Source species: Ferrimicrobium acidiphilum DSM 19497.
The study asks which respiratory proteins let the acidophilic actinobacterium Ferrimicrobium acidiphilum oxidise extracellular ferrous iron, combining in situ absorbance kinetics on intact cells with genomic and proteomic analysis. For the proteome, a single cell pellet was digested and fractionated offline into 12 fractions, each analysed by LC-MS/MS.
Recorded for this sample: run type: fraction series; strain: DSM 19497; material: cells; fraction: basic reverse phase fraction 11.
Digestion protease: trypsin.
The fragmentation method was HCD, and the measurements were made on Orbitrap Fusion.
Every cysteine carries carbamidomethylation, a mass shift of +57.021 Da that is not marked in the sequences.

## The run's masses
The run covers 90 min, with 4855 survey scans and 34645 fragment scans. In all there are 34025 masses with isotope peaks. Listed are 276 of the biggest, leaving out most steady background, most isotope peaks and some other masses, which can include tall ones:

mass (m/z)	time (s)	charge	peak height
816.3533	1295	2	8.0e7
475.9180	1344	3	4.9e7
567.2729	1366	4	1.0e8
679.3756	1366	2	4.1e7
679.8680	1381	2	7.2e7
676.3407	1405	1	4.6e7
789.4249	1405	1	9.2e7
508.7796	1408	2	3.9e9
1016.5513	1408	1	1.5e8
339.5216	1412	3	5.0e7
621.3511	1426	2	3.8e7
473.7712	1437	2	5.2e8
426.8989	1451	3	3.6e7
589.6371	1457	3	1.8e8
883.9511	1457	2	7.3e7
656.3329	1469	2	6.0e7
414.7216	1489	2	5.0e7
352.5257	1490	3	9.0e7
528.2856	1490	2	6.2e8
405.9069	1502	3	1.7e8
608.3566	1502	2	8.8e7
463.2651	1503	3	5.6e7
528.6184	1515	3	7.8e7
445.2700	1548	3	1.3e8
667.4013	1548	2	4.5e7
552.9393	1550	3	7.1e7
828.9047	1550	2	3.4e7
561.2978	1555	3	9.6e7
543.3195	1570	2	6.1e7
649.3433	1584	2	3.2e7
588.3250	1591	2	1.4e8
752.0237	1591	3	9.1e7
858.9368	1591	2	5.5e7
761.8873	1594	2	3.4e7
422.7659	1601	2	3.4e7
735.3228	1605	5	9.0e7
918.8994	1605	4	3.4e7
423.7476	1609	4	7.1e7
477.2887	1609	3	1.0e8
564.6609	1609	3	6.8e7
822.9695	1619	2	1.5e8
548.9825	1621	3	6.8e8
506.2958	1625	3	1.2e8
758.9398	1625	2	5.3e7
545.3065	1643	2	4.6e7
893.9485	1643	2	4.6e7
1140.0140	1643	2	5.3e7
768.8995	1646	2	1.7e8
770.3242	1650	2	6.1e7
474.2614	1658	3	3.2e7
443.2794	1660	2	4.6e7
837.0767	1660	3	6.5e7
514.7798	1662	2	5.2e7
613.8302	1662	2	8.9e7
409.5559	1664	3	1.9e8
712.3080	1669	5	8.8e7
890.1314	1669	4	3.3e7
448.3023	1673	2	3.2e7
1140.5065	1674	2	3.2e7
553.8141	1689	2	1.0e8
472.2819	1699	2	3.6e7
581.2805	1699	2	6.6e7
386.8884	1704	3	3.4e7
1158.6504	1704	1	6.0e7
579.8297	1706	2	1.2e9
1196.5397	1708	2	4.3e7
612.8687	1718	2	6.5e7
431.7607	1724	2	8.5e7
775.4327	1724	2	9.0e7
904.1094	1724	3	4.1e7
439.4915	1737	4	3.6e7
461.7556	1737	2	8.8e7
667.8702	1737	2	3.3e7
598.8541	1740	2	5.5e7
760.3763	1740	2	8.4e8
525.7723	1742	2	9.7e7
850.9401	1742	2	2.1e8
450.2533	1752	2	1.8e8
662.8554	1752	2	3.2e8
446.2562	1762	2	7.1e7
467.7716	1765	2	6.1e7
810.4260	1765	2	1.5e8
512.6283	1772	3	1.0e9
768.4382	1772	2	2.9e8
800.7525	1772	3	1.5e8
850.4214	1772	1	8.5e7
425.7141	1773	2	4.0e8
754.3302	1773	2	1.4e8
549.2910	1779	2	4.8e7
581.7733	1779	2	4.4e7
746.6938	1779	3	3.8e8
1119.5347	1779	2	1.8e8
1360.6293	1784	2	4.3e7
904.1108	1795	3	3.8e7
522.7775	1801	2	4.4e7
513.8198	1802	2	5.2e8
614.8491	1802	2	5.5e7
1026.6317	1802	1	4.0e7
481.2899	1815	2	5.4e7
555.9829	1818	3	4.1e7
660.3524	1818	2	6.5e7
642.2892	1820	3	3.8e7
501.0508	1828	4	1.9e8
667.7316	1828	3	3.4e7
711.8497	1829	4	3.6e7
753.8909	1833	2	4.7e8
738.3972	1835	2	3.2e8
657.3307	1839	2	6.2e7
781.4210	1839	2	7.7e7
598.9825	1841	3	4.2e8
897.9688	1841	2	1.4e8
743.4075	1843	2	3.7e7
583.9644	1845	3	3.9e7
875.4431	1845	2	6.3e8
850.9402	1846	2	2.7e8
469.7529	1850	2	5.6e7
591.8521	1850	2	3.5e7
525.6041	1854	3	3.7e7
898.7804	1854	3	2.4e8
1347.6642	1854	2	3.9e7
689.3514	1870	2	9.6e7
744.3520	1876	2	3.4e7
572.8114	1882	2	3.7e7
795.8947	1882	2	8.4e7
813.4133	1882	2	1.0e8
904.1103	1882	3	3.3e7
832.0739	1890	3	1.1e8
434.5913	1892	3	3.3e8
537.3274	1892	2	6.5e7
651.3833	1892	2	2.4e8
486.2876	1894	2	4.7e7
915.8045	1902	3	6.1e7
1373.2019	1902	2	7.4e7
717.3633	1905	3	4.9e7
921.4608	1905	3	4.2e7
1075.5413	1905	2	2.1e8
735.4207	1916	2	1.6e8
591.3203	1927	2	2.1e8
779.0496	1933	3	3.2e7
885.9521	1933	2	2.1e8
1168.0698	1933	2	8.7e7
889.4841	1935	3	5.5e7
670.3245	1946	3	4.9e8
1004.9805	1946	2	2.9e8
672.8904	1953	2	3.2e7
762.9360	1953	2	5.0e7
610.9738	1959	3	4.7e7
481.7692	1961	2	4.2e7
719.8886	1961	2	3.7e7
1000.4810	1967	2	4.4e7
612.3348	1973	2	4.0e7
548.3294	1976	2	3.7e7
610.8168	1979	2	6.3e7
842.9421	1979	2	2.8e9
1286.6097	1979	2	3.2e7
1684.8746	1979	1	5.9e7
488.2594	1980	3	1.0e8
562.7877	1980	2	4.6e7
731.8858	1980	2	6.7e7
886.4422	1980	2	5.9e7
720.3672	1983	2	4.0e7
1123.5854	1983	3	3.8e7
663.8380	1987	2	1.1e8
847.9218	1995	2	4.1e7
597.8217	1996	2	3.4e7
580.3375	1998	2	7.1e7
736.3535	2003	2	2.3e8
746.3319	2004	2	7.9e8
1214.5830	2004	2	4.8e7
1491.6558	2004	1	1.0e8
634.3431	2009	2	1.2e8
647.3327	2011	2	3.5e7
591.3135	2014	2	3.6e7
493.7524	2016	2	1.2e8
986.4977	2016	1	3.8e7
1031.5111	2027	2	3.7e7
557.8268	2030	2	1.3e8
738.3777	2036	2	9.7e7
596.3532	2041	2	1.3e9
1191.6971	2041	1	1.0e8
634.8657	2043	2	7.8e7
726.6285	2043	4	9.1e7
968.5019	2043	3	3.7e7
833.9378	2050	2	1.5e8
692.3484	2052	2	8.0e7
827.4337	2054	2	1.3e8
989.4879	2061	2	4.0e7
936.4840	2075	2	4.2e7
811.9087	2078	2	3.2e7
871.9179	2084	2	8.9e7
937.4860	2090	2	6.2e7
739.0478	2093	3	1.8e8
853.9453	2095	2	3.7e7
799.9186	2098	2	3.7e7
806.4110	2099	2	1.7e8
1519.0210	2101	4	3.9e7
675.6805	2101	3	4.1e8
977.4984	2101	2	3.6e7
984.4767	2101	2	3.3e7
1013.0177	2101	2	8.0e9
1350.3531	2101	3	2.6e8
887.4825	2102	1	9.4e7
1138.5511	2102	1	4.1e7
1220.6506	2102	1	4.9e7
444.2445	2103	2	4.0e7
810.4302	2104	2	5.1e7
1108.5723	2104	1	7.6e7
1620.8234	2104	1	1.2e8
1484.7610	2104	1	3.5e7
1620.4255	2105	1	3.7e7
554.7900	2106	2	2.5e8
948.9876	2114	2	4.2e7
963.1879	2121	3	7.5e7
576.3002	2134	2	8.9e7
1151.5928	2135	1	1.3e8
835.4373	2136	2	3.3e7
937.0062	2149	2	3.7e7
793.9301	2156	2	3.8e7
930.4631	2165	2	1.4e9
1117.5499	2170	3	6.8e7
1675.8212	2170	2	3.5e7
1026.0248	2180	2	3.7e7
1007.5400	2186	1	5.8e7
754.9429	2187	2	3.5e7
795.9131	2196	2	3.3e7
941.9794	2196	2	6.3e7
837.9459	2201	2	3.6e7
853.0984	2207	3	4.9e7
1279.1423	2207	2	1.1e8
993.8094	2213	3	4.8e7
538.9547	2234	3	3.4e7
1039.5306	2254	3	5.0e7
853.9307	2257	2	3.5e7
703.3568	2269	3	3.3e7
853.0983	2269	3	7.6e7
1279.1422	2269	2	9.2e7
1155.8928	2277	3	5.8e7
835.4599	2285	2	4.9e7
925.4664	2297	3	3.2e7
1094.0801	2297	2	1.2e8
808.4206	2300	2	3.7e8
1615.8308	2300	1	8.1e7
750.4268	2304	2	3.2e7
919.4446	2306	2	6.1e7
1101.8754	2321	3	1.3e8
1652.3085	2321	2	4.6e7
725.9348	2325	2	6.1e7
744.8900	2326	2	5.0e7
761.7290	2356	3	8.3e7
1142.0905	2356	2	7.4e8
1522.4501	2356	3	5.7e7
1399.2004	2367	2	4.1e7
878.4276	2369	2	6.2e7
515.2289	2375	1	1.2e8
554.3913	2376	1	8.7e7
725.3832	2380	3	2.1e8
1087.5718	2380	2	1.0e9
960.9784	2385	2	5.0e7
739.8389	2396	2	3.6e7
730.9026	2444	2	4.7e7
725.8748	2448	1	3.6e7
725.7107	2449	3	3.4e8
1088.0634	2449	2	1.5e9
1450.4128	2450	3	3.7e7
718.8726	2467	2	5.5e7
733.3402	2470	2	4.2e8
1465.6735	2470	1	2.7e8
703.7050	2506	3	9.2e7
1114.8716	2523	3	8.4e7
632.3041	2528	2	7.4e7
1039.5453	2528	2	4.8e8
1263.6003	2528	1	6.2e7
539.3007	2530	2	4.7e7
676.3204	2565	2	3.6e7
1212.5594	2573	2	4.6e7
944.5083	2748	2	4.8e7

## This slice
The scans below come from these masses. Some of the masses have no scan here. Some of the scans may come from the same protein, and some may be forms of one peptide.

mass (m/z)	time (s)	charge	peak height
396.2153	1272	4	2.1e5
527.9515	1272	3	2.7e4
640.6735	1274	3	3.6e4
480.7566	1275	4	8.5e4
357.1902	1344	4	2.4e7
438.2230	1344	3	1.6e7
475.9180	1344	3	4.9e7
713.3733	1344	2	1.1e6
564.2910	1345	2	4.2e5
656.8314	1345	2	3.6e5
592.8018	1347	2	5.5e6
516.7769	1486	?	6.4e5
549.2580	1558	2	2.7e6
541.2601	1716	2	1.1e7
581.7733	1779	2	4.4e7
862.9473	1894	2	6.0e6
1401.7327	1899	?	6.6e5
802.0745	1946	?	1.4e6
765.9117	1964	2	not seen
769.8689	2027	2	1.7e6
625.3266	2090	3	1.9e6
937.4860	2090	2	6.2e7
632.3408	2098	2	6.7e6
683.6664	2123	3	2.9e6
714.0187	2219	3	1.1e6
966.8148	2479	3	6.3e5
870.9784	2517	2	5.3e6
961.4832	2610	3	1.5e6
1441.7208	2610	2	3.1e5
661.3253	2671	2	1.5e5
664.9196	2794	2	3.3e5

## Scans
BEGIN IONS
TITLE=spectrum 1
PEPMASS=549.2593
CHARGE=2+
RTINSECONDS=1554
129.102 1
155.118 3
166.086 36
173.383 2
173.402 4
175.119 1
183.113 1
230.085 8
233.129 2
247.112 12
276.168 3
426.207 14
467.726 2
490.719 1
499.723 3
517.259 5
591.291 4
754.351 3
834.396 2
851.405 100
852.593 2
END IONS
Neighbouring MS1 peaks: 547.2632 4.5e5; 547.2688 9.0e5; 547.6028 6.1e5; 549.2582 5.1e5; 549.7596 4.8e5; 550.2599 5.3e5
Sequence: VM(+15.99)PYWETR (secure)
Ions assigned: 851.405 is y6; 426.207 is y6++; 247.112 is b2; 517.259 is precursor-CH4SO++; 591.291 is y4; 276.168 is y2; 754.351 is y5; 499.723 is y7++; 467.726 is y7-CH4SO++; 183.113 is b2-CH4SO; 490.719 is y7-H2O++; 175.119 is y1

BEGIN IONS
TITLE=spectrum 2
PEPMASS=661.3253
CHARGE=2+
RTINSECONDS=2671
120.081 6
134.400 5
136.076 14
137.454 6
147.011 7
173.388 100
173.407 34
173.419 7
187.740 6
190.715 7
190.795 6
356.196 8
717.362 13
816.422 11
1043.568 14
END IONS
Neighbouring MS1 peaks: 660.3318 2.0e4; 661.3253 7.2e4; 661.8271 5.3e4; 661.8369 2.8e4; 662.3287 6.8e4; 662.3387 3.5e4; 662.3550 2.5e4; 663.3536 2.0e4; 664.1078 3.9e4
Sequence: YDGGIVDFVSHL (probable)
Ions assigned: 136.076 is imm. Y; 1043.568 is y10; 717.362 is y6; 816.422 is y7; 356.196 is y3; 120.081 is imm. F

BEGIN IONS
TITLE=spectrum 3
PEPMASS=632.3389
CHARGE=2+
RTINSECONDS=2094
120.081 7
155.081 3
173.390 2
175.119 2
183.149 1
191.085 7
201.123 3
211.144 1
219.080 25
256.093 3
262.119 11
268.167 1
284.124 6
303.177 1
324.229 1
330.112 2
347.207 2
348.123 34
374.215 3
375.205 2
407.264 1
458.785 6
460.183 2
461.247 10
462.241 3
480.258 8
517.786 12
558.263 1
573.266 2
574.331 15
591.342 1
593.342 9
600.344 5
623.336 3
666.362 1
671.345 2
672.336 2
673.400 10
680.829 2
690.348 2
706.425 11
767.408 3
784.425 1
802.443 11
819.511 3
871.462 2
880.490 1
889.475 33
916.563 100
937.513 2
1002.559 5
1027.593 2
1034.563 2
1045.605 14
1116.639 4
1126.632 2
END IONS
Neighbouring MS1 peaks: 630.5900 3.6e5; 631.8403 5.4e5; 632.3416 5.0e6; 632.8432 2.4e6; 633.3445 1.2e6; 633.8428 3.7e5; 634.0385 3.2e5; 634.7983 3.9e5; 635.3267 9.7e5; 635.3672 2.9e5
Sequence: M(+15.99)AEPIIISFAR (probable)
Ions assigned: 916.563 is y8; 348.123 is b3; 219.080 is b2; 1045.605 is y9; 706.425 is y6; 593.342 is y5; 480.258 is y4; 120.081 is imm. F; 191.085 is a2; 284.124 is b3-CH4SO; 458.785 is y8++; 600.344 is precursor-CH4SO++; 1116.639 is y10; 819.511 is y7; 155.081 is b2-CH4SO; 201.123 is IS internal; 623.336 is precursor-H2O++; 462.241 is y4-H2O; 1027.593 is y9-H2O; 871.462 is b8; 175.119 is y1; 671.345 is b6; 330.112 is b3-H2O; 324.229 is PII internal; 784.425 is b7; 211.144 is PI internal; 183.149 is PI-CO internal; 558.263 is b5
Likely also present: GGFLSEVISAQR, charge 2, m/z 632.34; its peaks: 262.119 is b3; 303.177 is y2; 374.215 is y3; 375.205 is b4; 461.247 is y4; 574.331 is y5; 673.400 is y6; 690.348 is b7; 802.443 is y7; 889.475 is y8; 1002.559 is y9

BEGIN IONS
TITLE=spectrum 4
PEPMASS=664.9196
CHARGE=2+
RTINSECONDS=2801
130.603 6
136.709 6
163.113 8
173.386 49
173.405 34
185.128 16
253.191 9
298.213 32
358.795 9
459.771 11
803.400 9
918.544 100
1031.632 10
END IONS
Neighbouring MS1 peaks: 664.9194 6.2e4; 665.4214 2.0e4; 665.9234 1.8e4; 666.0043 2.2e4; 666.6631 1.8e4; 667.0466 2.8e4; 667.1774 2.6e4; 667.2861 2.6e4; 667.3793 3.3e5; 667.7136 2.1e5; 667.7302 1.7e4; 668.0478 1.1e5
Sequence: ALLIPYLLSAVR (probable)
Ions assigned: 918.544 is y8; 298.213 is b3; 185.128 is b2; 459.771 is y8++; 1031.632 is y9

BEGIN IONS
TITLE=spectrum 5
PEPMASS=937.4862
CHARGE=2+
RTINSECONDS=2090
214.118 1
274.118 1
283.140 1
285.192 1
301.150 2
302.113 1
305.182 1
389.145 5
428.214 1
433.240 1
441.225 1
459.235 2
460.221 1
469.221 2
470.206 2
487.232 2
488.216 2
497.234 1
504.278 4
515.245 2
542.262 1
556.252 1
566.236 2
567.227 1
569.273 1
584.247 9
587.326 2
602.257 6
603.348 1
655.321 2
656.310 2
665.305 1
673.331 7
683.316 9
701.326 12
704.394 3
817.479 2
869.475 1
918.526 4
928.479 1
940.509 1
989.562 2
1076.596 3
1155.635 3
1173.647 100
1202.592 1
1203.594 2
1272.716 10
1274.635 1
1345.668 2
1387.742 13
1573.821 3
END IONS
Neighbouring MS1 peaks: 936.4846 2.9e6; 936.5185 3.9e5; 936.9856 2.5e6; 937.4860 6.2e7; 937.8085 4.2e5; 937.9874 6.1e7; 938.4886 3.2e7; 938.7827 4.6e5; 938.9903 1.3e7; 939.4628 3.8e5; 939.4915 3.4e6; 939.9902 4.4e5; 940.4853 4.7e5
Sequence: GGVSWDVPSATLTVAQASK (secure)
Ions assigned: 1173.647 is y12; 1387.742 is y14; 701.326 is b7; 1272.716 is y13; 584.247 is b6-H2O; 683.316 is b7-H2O; 673.331 is a7; 602.257 is b6; 389.145 is SWD internal; 504.278 is y5; 918.526 is y9; 1076.596 is y11; 704.394 is y7; 1573.821 is y15; 1155.635 is y12-H2O; 301.150 is b4; 488.216 is VSWD internal; 469.221 is b5-H2O; 459.235 is a5; 587.326 is y12++; 989.562 is y10; 817.479 is y8; 487.232 is b5; 603.348 is y6; 433.240 is y4; 302.113 is WD internal; 274.118 is SW internal; 305.182 is y3; 928.479 is precursor-H2O++; 214.118 is b3; 283.140 is b4-H2O

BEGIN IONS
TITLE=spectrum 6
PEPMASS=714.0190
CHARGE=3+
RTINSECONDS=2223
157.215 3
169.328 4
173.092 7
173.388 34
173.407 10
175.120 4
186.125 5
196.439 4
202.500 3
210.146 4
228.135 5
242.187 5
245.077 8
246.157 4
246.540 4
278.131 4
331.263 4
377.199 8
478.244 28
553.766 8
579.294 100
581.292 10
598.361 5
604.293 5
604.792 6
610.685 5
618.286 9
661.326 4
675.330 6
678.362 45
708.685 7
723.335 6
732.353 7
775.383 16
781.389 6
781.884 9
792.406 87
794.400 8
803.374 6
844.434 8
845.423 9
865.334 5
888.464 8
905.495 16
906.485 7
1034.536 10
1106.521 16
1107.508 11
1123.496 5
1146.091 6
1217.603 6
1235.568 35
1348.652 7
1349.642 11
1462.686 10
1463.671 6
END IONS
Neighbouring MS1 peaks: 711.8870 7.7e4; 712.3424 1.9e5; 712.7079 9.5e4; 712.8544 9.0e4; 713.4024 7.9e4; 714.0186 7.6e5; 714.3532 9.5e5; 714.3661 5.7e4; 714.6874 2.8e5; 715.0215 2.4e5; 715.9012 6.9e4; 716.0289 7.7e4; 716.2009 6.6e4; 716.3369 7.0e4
Sequence: LKGLGEMDFDELNVTTMAR (secure)
Ions assigned: 579.294 is y5; 792.406 is y7; 678.362 is y6; 1235.568 is b11; 478.244 is y4; 775.383 is y7-NH3; 905.495 is y8; 1106.521 is b10; 1462.686 is b13; 1034.536 is y9; 618.286 is b11++; 781.884 is b14++ isotope; 888.464 is y8-NH3; 245.077 is DE internal; 553.766 is b10++; 844.434 is b8; 377.199 is y3; 1348.652 is b12; 723.335 is b13-NH3++; 781.389 is b14++; 186.125 is KG internal; 228.135 is LN internal; 598.361 is b6; 242.187 is b2; 661.326 is y6-NH3; 246.157 is y2; 175.120 is y1

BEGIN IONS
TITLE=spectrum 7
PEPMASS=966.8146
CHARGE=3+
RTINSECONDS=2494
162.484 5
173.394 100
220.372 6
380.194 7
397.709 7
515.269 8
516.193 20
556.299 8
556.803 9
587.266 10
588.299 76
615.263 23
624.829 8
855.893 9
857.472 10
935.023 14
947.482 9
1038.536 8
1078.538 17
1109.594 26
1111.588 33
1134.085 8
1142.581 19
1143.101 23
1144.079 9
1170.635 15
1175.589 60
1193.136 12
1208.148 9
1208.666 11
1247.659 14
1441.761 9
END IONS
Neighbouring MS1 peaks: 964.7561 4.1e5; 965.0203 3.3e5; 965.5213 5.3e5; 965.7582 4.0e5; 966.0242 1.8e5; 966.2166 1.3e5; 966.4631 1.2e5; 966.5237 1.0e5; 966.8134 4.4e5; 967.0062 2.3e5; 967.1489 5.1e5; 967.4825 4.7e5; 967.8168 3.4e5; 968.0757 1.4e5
Sequence: DDVGEVPLGGTAVGTGLNAPPGFADGVLM(+15.99)R (uncertain)
Ions assigned: 588.299 is y11++; 1175.589 is y11; 1111.588 is y11-CH4SO; 615.263 is b6; 516.193 is b5; 1078.538 is y10; 587.266 is a6; 556.803 is y11-CH4SO++ isotope; 1134.085 is y24-NH3++; 556.299 is y11-CH4SO++; 380.194 is y7-H2O++

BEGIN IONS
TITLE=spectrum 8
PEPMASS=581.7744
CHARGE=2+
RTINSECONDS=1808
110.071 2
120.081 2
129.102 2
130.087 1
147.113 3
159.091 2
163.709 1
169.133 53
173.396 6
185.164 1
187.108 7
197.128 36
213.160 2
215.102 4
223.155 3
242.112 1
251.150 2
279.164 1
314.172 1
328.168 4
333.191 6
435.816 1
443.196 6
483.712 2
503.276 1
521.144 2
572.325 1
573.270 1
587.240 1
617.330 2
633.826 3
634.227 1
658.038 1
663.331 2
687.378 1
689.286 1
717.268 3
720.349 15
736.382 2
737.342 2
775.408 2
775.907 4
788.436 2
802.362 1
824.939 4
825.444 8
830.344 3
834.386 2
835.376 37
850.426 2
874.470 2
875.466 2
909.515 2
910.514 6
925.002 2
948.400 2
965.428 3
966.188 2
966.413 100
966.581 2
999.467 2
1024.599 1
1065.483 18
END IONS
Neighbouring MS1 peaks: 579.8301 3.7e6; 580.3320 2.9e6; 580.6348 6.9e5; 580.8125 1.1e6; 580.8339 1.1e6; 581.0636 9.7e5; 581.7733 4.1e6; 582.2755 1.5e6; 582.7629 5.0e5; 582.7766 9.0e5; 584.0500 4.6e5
Sequence: unassigned

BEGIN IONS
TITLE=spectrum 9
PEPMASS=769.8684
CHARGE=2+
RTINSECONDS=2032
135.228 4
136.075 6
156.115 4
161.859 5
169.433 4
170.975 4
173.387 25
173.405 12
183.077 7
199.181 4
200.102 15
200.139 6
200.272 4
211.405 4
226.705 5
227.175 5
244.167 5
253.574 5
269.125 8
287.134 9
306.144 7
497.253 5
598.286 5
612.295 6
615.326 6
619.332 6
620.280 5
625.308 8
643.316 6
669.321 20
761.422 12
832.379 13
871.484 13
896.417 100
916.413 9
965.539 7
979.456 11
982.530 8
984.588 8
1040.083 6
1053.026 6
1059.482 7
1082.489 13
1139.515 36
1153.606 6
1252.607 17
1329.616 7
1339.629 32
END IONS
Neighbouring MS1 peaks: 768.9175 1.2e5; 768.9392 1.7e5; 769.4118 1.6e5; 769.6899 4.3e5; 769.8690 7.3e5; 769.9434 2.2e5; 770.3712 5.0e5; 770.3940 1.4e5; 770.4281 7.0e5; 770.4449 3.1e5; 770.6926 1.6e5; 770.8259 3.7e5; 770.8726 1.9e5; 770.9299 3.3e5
Sequence: AQSLGWPDAYAMTK (probable)
Ions assigned: 896.417 is y8; 1139.515 is y10; 1339.629 is y12; 1252.607 is y11; 200.102 is b2; 1082.489 is y9; 287.134 is b3; 625.308 is b6-H2O; 269.125 is b3-H2O; 306.144 is AYA internal; 183.077 is b2-NH3; 643.316 is b6; 136.075 is imm. Y; 615.326 is a6

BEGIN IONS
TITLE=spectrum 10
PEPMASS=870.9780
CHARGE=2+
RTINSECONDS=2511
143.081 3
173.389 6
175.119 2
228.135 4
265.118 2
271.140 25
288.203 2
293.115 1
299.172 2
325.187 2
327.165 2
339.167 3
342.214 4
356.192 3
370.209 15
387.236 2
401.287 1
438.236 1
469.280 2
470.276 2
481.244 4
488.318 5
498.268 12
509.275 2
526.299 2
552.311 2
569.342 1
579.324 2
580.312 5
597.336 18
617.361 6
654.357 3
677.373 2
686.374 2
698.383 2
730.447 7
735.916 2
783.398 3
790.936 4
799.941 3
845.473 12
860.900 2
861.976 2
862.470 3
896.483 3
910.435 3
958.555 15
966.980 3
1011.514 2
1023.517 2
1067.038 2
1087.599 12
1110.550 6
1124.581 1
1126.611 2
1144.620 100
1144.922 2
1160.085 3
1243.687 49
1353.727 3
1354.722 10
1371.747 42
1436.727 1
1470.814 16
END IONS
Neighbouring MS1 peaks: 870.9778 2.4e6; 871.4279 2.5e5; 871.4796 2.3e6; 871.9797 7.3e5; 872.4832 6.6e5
Sequence: AAQVQVGELDIESLLR (secure)
Ions assigned: 1144.620 is y10; 1243.687 is y11; 1371.747 is y12; 271.140 is b3; 597.336 is b6; 1470.814 is y13; 370.209 is b4; 958.555 is y8; 498.268 is b5; 845.473 is y7; 1087.599 is y9; 1354.722 is y12-NH3; 730.447 is y6; 617.361 is y5; 580.312 is b6-NH3; 488.318 is y4; 228.135 is QV internal; 790.936 is y14-H2O++; 342.214 is a4; 481.244 is b5-NH3; 862.470 is precursor-NH3++; 356.192 is QVQ internal; 1353.727 is y12-H2O; 896.483 is b9; 143.081 is b2; 799.941 is y14++; 654.357 is b7; 783.398 is b8; 175.119 is y1; 686.374 is y12++; 861.976 is precursor-H2O++; 1126.611 is y10-H2O; 677.373 is y12-H2O++; 735.916 is y13++; 1011.514 is b10; 579.324 is b6-H2O; 299.172 is AQV internal; 288.203 is y2; 401.287 is y3; 569.342 is a6; 1436.727 is b14-NH3

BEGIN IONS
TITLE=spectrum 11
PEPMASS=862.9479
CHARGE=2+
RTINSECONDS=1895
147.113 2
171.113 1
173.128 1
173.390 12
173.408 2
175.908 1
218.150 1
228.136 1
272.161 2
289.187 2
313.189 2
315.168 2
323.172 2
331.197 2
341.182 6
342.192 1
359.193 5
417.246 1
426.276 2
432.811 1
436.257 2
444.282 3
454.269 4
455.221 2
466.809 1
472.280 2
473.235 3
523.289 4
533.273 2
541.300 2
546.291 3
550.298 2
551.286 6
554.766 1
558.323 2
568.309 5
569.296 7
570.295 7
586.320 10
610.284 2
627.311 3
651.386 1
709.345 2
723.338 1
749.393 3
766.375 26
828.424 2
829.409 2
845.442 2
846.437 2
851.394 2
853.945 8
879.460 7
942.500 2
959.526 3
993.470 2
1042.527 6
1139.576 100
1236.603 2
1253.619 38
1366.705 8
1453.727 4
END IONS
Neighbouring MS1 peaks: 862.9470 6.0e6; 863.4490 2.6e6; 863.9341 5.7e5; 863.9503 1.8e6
Sequence: IGTSLNPYIGYEQAAK (secure)
Ions assigned: 1139.576 is y10; 1253.619 is y11; 766.375 is y7; 586.320 is b6; 853.945 is precursor-H2O++; 1366.705 is y12; 879.460 is y8; 570.295 is y10++; 569.296 is b6-NH3; 1042.527 is y9; 341.182 is b4-H2O; 568.309 is b6-H2O; 359.193 is b4; 454.269 is b5-H2O; 1453.727 is y13; 546.291 is y5; 444.282 is a5; 959.526 is b9; 627.311 is y11++; 558.323 is a6; 829.409 is b8-NH3; 472.280 is b5; 828.424 is b8-H2O; 942.500 is b9-NH3; 846.437 is b8; 1236.603 is y11-NH3; 272.161 is b3; 331.197 is a4; 147.113 is y1; 289.187 is y3; 315.168 is SLN internal; 218.150 is y2; 417.246 is y4; 228.136 is LN internal; 723.338 is PYIGYE internal; 171.113 is b2

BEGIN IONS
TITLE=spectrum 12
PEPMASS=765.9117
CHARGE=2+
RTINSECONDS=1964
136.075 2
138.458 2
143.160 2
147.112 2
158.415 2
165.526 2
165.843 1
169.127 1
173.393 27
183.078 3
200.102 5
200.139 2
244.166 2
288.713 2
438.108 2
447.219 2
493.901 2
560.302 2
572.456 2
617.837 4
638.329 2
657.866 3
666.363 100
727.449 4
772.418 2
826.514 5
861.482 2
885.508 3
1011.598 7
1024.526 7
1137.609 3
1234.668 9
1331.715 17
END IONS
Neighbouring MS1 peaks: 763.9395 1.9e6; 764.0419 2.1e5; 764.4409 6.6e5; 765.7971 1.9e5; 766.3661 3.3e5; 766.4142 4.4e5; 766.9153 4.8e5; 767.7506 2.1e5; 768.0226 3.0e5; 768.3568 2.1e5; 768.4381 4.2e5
Sequence: AQPPLYSTLIGNEK (secure)
Ions assigned: 666.363 is y12++; 1331.715 is y12; 1234.668 is y11; 1024.526 is y9; 200.102 is b2; 617.837 is y11++; 1137.609 is y10; 183.078 is b2-NH3; 560.302 is y5; 136.075 is imm. Y; 447.219 is y4; 147.112 is y1

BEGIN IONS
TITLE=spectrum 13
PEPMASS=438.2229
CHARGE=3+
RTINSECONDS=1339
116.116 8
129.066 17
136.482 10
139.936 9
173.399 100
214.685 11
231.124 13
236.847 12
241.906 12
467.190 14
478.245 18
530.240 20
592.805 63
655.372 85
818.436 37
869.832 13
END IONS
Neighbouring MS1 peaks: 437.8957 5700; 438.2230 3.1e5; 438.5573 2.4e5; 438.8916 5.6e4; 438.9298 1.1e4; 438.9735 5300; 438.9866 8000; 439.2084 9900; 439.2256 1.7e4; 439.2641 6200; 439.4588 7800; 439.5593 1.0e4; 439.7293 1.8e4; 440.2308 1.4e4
Sequence: GAGATHYPFVHR (probable)
Ions assigned: 655.372 is y5; 592.805 is y10++; 818.436 is y6; 129.066 is b2

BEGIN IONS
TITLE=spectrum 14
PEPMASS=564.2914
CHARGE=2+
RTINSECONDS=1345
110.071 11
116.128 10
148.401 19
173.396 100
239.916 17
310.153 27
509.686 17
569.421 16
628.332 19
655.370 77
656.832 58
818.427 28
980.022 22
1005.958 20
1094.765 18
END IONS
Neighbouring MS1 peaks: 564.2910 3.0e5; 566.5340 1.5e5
Sequence: ATHYPFVHR (favoured)
Ions assigned: 655.370 is y5; 818.427 is y6; 310.153 is b3; 110.071 is imm. H

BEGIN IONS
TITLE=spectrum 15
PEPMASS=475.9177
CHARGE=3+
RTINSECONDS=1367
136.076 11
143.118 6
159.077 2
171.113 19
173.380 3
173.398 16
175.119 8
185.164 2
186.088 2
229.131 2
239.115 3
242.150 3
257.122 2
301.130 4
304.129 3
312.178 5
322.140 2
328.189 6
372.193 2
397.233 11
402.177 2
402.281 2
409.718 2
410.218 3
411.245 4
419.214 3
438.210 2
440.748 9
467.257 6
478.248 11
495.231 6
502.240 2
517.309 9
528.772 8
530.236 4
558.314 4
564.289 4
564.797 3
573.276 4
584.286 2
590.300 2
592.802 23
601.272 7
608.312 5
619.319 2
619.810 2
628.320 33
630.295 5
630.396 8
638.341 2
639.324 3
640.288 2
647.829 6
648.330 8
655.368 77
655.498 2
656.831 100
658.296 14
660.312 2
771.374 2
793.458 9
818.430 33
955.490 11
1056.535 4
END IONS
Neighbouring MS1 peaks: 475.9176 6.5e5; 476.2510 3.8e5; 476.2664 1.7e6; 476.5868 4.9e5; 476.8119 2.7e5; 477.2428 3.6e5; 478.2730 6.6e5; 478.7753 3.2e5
Compared with scan 13, the neutral mass is about 113.08 Da heavier. The two peak together, so the shorter may have broken off the longer in the ion source. Recurring here: that scan's y5, y6 and y10++. Shifted by that mass: scan 13's b2 to 242.150 (b3 here).
Sequence: LGAGATHYPFVHR (secure)
Ions assigned: 656.831 is y12++; 655.368 is y5; 628.320 is y11++; 818.430 is y6; 592.802 is y10++; 171.113 is b2; 955.490 is y7; 136.076 is imm. Y; 478.248 is y7++; 175.119 is y1; 648.330 is y12-H2O++ isotope; 528.772 is y8++; 647.829 is y12-H2O++; 328.189 is y5++; 143.118 is a2; 608.312 is b7; 312.178 is y2; 1056.535 is y8; 558.314 is y4; 411.245 is y3; 564.289 is y9++; 301.130 is HY internal; 239.115 is TH internal; 419.214 is y11+++; 242.150 is b3; 619.319 is y11-H2O++; 619.810 is y11-NH3++; 638.341 is y5-NH3; 402.177 is THY internal; 257.122 is GAGA internal; 409.718 is y6++; 590.300 is b7-H2O; 584.286 is y10-NH3++; 186.088 is GAG internal; 771.374 is b8

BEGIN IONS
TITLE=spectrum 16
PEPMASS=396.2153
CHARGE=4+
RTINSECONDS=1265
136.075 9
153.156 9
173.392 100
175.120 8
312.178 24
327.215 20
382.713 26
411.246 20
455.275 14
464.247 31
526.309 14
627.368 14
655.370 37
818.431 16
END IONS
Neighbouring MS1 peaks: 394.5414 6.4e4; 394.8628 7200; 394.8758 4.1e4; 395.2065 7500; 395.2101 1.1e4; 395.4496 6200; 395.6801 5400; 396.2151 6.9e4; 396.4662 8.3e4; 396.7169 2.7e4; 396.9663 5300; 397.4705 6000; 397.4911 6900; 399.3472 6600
Relative to scan 15, the neutral mass is about 156.10 Da heavier. The peaks in common include that scan's y1, y2, y3, y5 and y6. Moved by the same mass: scan 15's b2 to 327.215 (b3 here).
Sequence: RLGAGATHYPFVHR (secure)
Ions assigned: 655.370 is y5; 464.247 is b9++; 382.713 is b8++; 312.178 is y2; 327.215 is b3; 411.246 is y3; 818.431 is y6; 526.309 is b6; 627.368 is b7; 455.275 is b5; 136.075 is imm. Y; 175.120 is y1

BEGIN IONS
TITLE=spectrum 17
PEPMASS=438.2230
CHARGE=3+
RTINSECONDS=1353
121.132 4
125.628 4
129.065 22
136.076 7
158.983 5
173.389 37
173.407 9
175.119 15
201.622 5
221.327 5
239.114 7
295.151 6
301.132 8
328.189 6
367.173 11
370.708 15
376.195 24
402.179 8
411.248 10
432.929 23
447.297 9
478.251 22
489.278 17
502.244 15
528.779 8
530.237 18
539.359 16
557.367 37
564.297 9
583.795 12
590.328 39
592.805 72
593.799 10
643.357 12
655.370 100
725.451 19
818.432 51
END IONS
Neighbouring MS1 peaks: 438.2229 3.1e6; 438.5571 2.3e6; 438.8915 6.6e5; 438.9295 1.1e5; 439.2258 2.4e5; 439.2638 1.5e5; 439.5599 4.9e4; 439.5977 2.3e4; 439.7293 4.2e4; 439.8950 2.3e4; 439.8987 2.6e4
The same precursor as scan 13 and at about the same time. Recurring here: that scan's b2, y5, y6 and y10++.
Sequence: GAGATHYPFVHR (secure)
Ions assigned: 655.370 is y5; 592.805 is y10++; 818.432 is y6; 478.251 is y7++; 129.065 is b2; 175.119 is y1; 583.795 is y10-H2O++; 367.173 is GATH internal; 411.248 is y3; 564.297 is y9++; 528.779 is y8++; 301.132 is HY internal; 402.179 is THY internal; 136.076 is imm. Y; 239.114 is b4-H2O; 295.151 is y2-NH3; 328.189 is y5++

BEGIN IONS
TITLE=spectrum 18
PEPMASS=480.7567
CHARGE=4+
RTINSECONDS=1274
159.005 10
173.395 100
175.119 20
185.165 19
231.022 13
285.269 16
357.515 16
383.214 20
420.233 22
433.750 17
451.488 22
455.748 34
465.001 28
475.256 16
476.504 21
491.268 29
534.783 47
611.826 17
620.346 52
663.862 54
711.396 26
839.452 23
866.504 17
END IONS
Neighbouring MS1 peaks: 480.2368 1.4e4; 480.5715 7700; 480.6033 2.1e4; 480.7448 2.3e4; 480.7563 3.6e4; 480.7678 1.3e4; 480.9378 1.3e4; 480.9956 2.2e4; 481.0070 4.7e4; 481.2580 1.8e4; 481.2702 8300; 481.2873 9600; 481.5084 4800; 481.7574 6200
Sequence: VGHITATATSAAGASQLAHR (probable)
Ions assigned: 534.783 is y11++; 455.748 is y9++; 491.268 is y10++; 711.396 is y6; 839.452 is y8; 420.233 is y8++; 476.504 is precursor-NH3++++; 383.214 is y3; 175.119 is y1; 611.826 is y13-H2O++

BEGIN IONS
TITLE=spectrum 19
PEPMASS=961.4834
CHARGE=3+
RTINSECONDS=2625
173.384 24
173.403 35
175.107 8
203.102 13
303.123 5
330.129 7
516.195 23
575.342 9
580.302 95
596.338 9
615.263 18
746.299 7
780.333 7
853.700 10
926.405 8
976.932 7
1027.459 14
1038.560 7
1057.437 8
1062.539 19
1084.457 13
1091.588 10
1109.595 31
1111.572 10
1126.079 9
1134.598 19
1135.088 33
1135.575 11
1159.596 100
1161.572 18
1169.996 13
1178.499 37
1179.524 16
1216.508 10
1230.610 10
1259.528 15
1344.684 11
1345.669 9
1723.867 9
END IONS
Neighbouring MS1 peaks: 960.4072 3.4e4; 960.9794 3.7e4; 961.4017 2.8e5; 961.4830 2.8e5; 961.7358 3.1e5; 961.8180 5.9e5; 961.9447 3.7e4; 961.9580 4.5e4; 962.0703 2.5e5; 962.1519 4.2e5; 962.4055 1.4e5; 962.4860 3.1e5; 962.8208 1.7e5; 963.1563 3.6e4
Sequence: DDVGEVPLGGTAVGTGLNAPPGFADGVLMR (probable)
Ions assigned: 1159.596 is y11; 580.302 is y11++; 516.195 is b5; 1134.598 is y24++; 1062.539 is y10; 615.263 is b6; 1344.684 is y13; 1230.610 is y12; 1723.867 is b19; 1126.079 is y24-NH3++; 575.342 is y5; 330.129 is b3

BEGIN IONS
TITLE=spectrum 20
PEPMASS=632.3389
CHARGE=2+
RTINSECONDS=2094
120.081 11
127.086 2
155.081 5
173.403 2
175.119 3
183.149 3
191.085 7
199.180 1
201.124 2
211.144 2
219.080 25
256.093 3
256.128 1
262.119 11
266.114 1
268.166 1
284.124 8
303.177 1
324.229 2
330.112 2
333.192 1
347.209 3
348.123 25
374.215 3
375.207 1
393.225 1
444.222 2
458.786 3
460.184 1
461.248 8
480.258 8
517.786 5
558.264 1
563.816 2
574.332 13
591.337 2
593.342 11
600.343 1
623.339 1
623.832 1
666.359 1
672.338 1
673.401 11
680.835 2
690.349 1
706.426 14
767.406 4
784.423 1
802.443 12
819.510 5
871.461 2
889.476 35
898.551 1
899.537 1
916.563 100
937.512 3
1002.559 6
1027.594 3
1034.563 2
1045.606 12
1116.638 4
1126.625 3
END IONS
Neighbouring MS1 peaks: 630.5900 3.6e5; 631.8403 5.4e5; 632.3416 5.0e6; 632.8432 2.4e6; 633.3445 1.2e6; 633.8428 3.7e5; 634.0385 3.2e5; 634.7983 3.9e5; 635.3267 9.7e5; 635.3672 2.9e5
Same precursor as scan 3 and at about the same time. The peaks in common include that scan's y4, y5, y6, y7, y8, y8++, y9 and y10.
Sequence: M(+15.99)AEPIIISFAR (probable)
Ions assigned: 916.563 is y8; 219.080 is b2; 348.123 is b3; 706.426 is y6; 1045.606 is y9; 120.081 is imm. F; 593.342 is y5; 480.258 is y4; 284.124 is b3-CH4SO; 191.085 is a2; 155.081 is b2-CH4SO; 819.510 is y7; 1116.638 is y10; 458.786 is y8++; 175.119 is y1; 183.149 is PI-CO internal; 1027.594 is y9-H2O; 330.112 is b3-H2O; 211.144 is PI internal; 201.124 is IS internal; 324.229 is PII internal; 871.461 is b8; 393.225 is y3; 558.264 is b5; 899.537 is y8-NH3; 600.343 is precursor-CH4SO++; 623.832 is precursor-NH3++; 784.423 is b7; 898.551 is y8-H2O; 623.339 is precursor-H2O++

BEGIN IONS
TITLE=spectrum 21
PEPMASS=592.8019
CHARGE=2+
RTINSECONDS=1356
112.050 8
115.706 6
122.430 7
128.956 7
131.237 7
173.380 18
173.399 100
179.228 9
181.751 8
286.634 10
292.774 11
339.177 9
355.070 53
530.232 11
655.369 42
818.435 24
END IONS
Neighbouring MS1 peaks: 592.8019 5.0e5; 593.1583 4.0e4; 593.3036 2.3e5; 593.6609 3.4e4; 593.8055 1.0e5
Against scan 15, this peptide measures about 241.14 Da lighter. Shared peaks include that scan's y5 and y6. Shifted by that mass: that scan's b8 to 530.232 (b5 here).
Sequence: GATHYPFVHR (uncertain)
Ions assigned: 655.369 is y5; 818.435 is y6; 530.232 is b5

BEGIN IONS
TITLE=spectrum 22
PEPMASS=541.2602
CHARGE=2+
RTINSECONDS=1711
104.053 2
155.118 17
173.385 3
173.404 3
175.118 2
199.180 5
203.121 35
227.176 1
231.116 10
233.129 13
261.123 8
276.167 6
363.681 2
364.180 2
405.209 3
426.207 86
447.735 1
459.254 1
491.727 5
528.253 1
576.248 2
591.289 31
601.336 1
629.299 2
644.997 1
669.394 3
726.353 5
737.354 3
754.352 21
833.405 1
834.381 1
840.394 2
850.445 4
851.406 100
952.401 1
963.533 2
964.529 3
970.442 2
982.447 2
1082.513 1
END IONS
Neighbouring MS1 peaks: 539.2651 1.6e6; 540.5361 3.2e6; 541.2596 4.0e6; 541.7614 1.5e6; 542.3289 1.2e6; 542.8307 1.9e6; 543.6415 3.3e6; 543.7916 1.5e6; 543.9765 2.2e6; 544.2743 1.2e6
Relative to scan 1, the neutral mass is about 16.00 Da lighter. The peaks in common include scan 1's y1, y2, y4, y5, y6 and y6++. Moved by the same mass, divided by the ion's charge: that scan's b2 to 231.116, y7++ to 491.727.
Sequence: VMPYWETR (secure)
Ions assigned: 851.406 is y6; 426.207 is y6++; 203.121 is a2; 591.289 is y4; 754.352 is y5; 233.129 is PY-CO internal; 231.116 is b2; 261.123 is PY internal; 276.167 is y2; 491.727 is y7++; 405.209 is y3; 175.118 is y1; 982.447 is y7; 104.053 is imm. M; 576.248 is PYWE internal; 834.381 is y6-NH3
Likely also present: LLGAIHSDGVILENPTSHER, charge 4, m/z 540.29; its peaks: 227.176 is b2; 528.253 is y4; 629.299 is y5; 726.353 is y6; 840.394 is y7; 963.533 is b10

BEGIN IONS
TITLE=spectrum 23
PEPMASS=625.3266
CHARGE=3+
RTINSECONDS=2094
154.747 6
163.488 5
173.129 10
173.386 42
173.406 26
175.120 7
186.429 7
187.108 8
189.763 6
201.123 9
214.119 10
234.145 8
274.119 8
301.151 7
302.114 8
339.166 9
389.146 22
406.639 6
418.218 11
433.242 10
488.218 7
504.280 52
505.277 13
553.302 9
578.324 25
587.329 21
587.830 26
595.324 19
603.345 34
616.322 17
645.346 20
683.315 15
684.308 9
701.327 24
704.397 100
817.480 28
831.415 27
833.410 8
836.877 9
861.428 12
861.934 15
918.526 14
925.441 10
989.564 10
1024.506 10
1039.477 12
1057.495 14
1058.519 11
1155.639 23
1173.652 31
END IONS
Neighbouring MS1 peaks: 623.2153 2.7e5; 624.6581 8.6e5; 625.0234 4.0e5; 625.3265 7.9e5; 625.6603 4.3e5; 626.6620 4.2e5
The same neutral mass as scan 5, at another charge and at about the same time. The peaks in common include scan 5's y5, y6, y7, y8, y9, y10, y12 and y12++.
Sequence: GGVSWDVPSATLTVAQASK (secure)
Ions assigned: 704.397 is y7; 504.280 is y5; 603.345 is y6; 1173.652 is y12; 817.480 is y8; 587.830 is y12++ isotope; 578.324 is y12-H2O++; 701.327 is b7; 1155.639 is y12-H2O; 389.146 is SWD internal; 587.329 is y12++; 683.315 is b7-H2O; 918.526 is y9; 1057.495 is b11; 1039.477 is b11-H2O; 173.129 is TV-CO internal; 989.564 is y10; 214.119 is b3; 433.242 is y4; 201.123 is TV internal; 187.108 is VS internal; 302.114 is WD internal; 274.119 is SW internal; 234.145 is y2; 488.218 is VSWD internal; 301.151 is b4

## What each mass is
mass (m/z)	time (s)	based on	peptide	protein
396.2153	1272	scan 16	RLGAGATHYPFVHR	secF
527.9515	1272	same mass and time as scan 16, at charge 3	RLGAGATHYPFVHR	secF
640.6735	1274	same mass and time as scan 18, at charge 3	VGHITATATSAAGASQLAHR	purK
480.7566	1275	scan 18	VGHITATATSAAGASQLAHR	purK
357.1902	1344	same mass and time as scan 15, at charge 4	LGAGATHYPFVHR	secF
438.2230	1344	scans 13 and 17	GAGATHYPFVHR	secF
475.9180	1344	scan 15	LGAGATHYPFVHR	secF
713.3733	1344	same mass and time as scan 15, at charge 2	LGAGATHYPFVHR	secF
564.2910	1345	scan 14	ATHYPFVHR (uncertain)	secF, if the peptide is right
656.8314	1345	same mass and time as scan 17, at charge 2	GAGATHYPFVHR	secF
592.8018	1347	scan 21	GATHYPFVHR (uncertain)	secF, if the peptide is right
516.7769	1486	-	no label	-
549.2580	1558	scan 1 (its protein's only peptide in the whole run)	VM(+15.99)PYWETR	gpmA (rests on one peptide)
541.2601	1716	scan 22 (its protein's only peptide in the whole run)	VMPYWETR	gpmA (rests on one peptide)
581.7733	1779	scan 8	no label	-
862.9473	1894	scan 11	IGTSLNPYIGYEQAAK	fumC
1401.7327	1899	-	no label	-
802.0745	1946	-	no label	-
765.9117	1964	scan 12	AQPPLYSTLIGNEK	gyrBR
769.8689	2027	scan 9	AQSLGWPDAYAMTK	Short chain dehydrogenase (A0A0D8FU45)
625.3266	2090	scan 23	GGVSWDVPSATLTVAQASK	secF
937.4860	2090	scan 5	GGVSWDVPSATLTVAQASK	secF
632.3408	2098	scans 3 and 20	M(+15.99)AEPIIISFAR	Short chain dehydrogenase (A0A0D8FU45)
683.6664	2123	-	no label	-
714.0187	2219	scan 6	LKGLGEMDFDELNVTTMAR	gyrBR
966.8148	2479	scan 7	DDVGEVPLGGTAVGTGLNAPPGFADGVLM(+15.99)R (uncertain)	fumC, if the peptide is right
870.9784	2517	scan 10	AAQVQVGELDIESLLR	purK
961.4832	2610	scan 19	DDVGEVPLGGTAVGTGLNAPPGFADGVLMR	fumC
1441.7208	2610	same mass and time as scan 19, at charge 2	DDVGEVPLGGTAVGTGLNAPPGFADGVLMR	fumC
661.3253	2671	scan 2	YDGGIVDFVSHL	gyrBR
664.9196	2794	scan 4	ALLIPYLLSAVR	fadB21

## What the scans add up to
- Scans 2, 6 and 12: 3 peptides of DNA topoisomerase (ATP-hydrolyzing) (gyrBR, A0A0D8FW09). These scans cover residues 227-238, 538-551 and 577-595 of its 642 residues.
- Scans 3, 9 and 20: 2 peptides of Short chain dehydrogenase (FEAC_14400, A0A0D8FU45). These scans cover residues 254-267 and 308-318 of its 774 residues.
- Scans 5, 13, 15, 16, 17 and 23: 4 peptides of Protein-export membrane protein SecF (secF, A0A0D8FY72). These scans cover residues 36-49 and 81-99 of its 365 residues. Scans 14 and 21 may belong here too.
- Scans 10 and 18: 2 peptides of N5-carboxyaminoimidazole ribonucleotide synthase (purK, A0A0D8FUI0). These scans cover residues 43-58 and 330-349 of its 358 residues.
- Scans 11 and 19: 2 peptides of Fumarate hydratase class II (fumC, A0A0D8FX52). These scans cover residues 215-244 and 403-418 of its 461 residues. Scan 7 may belong here too.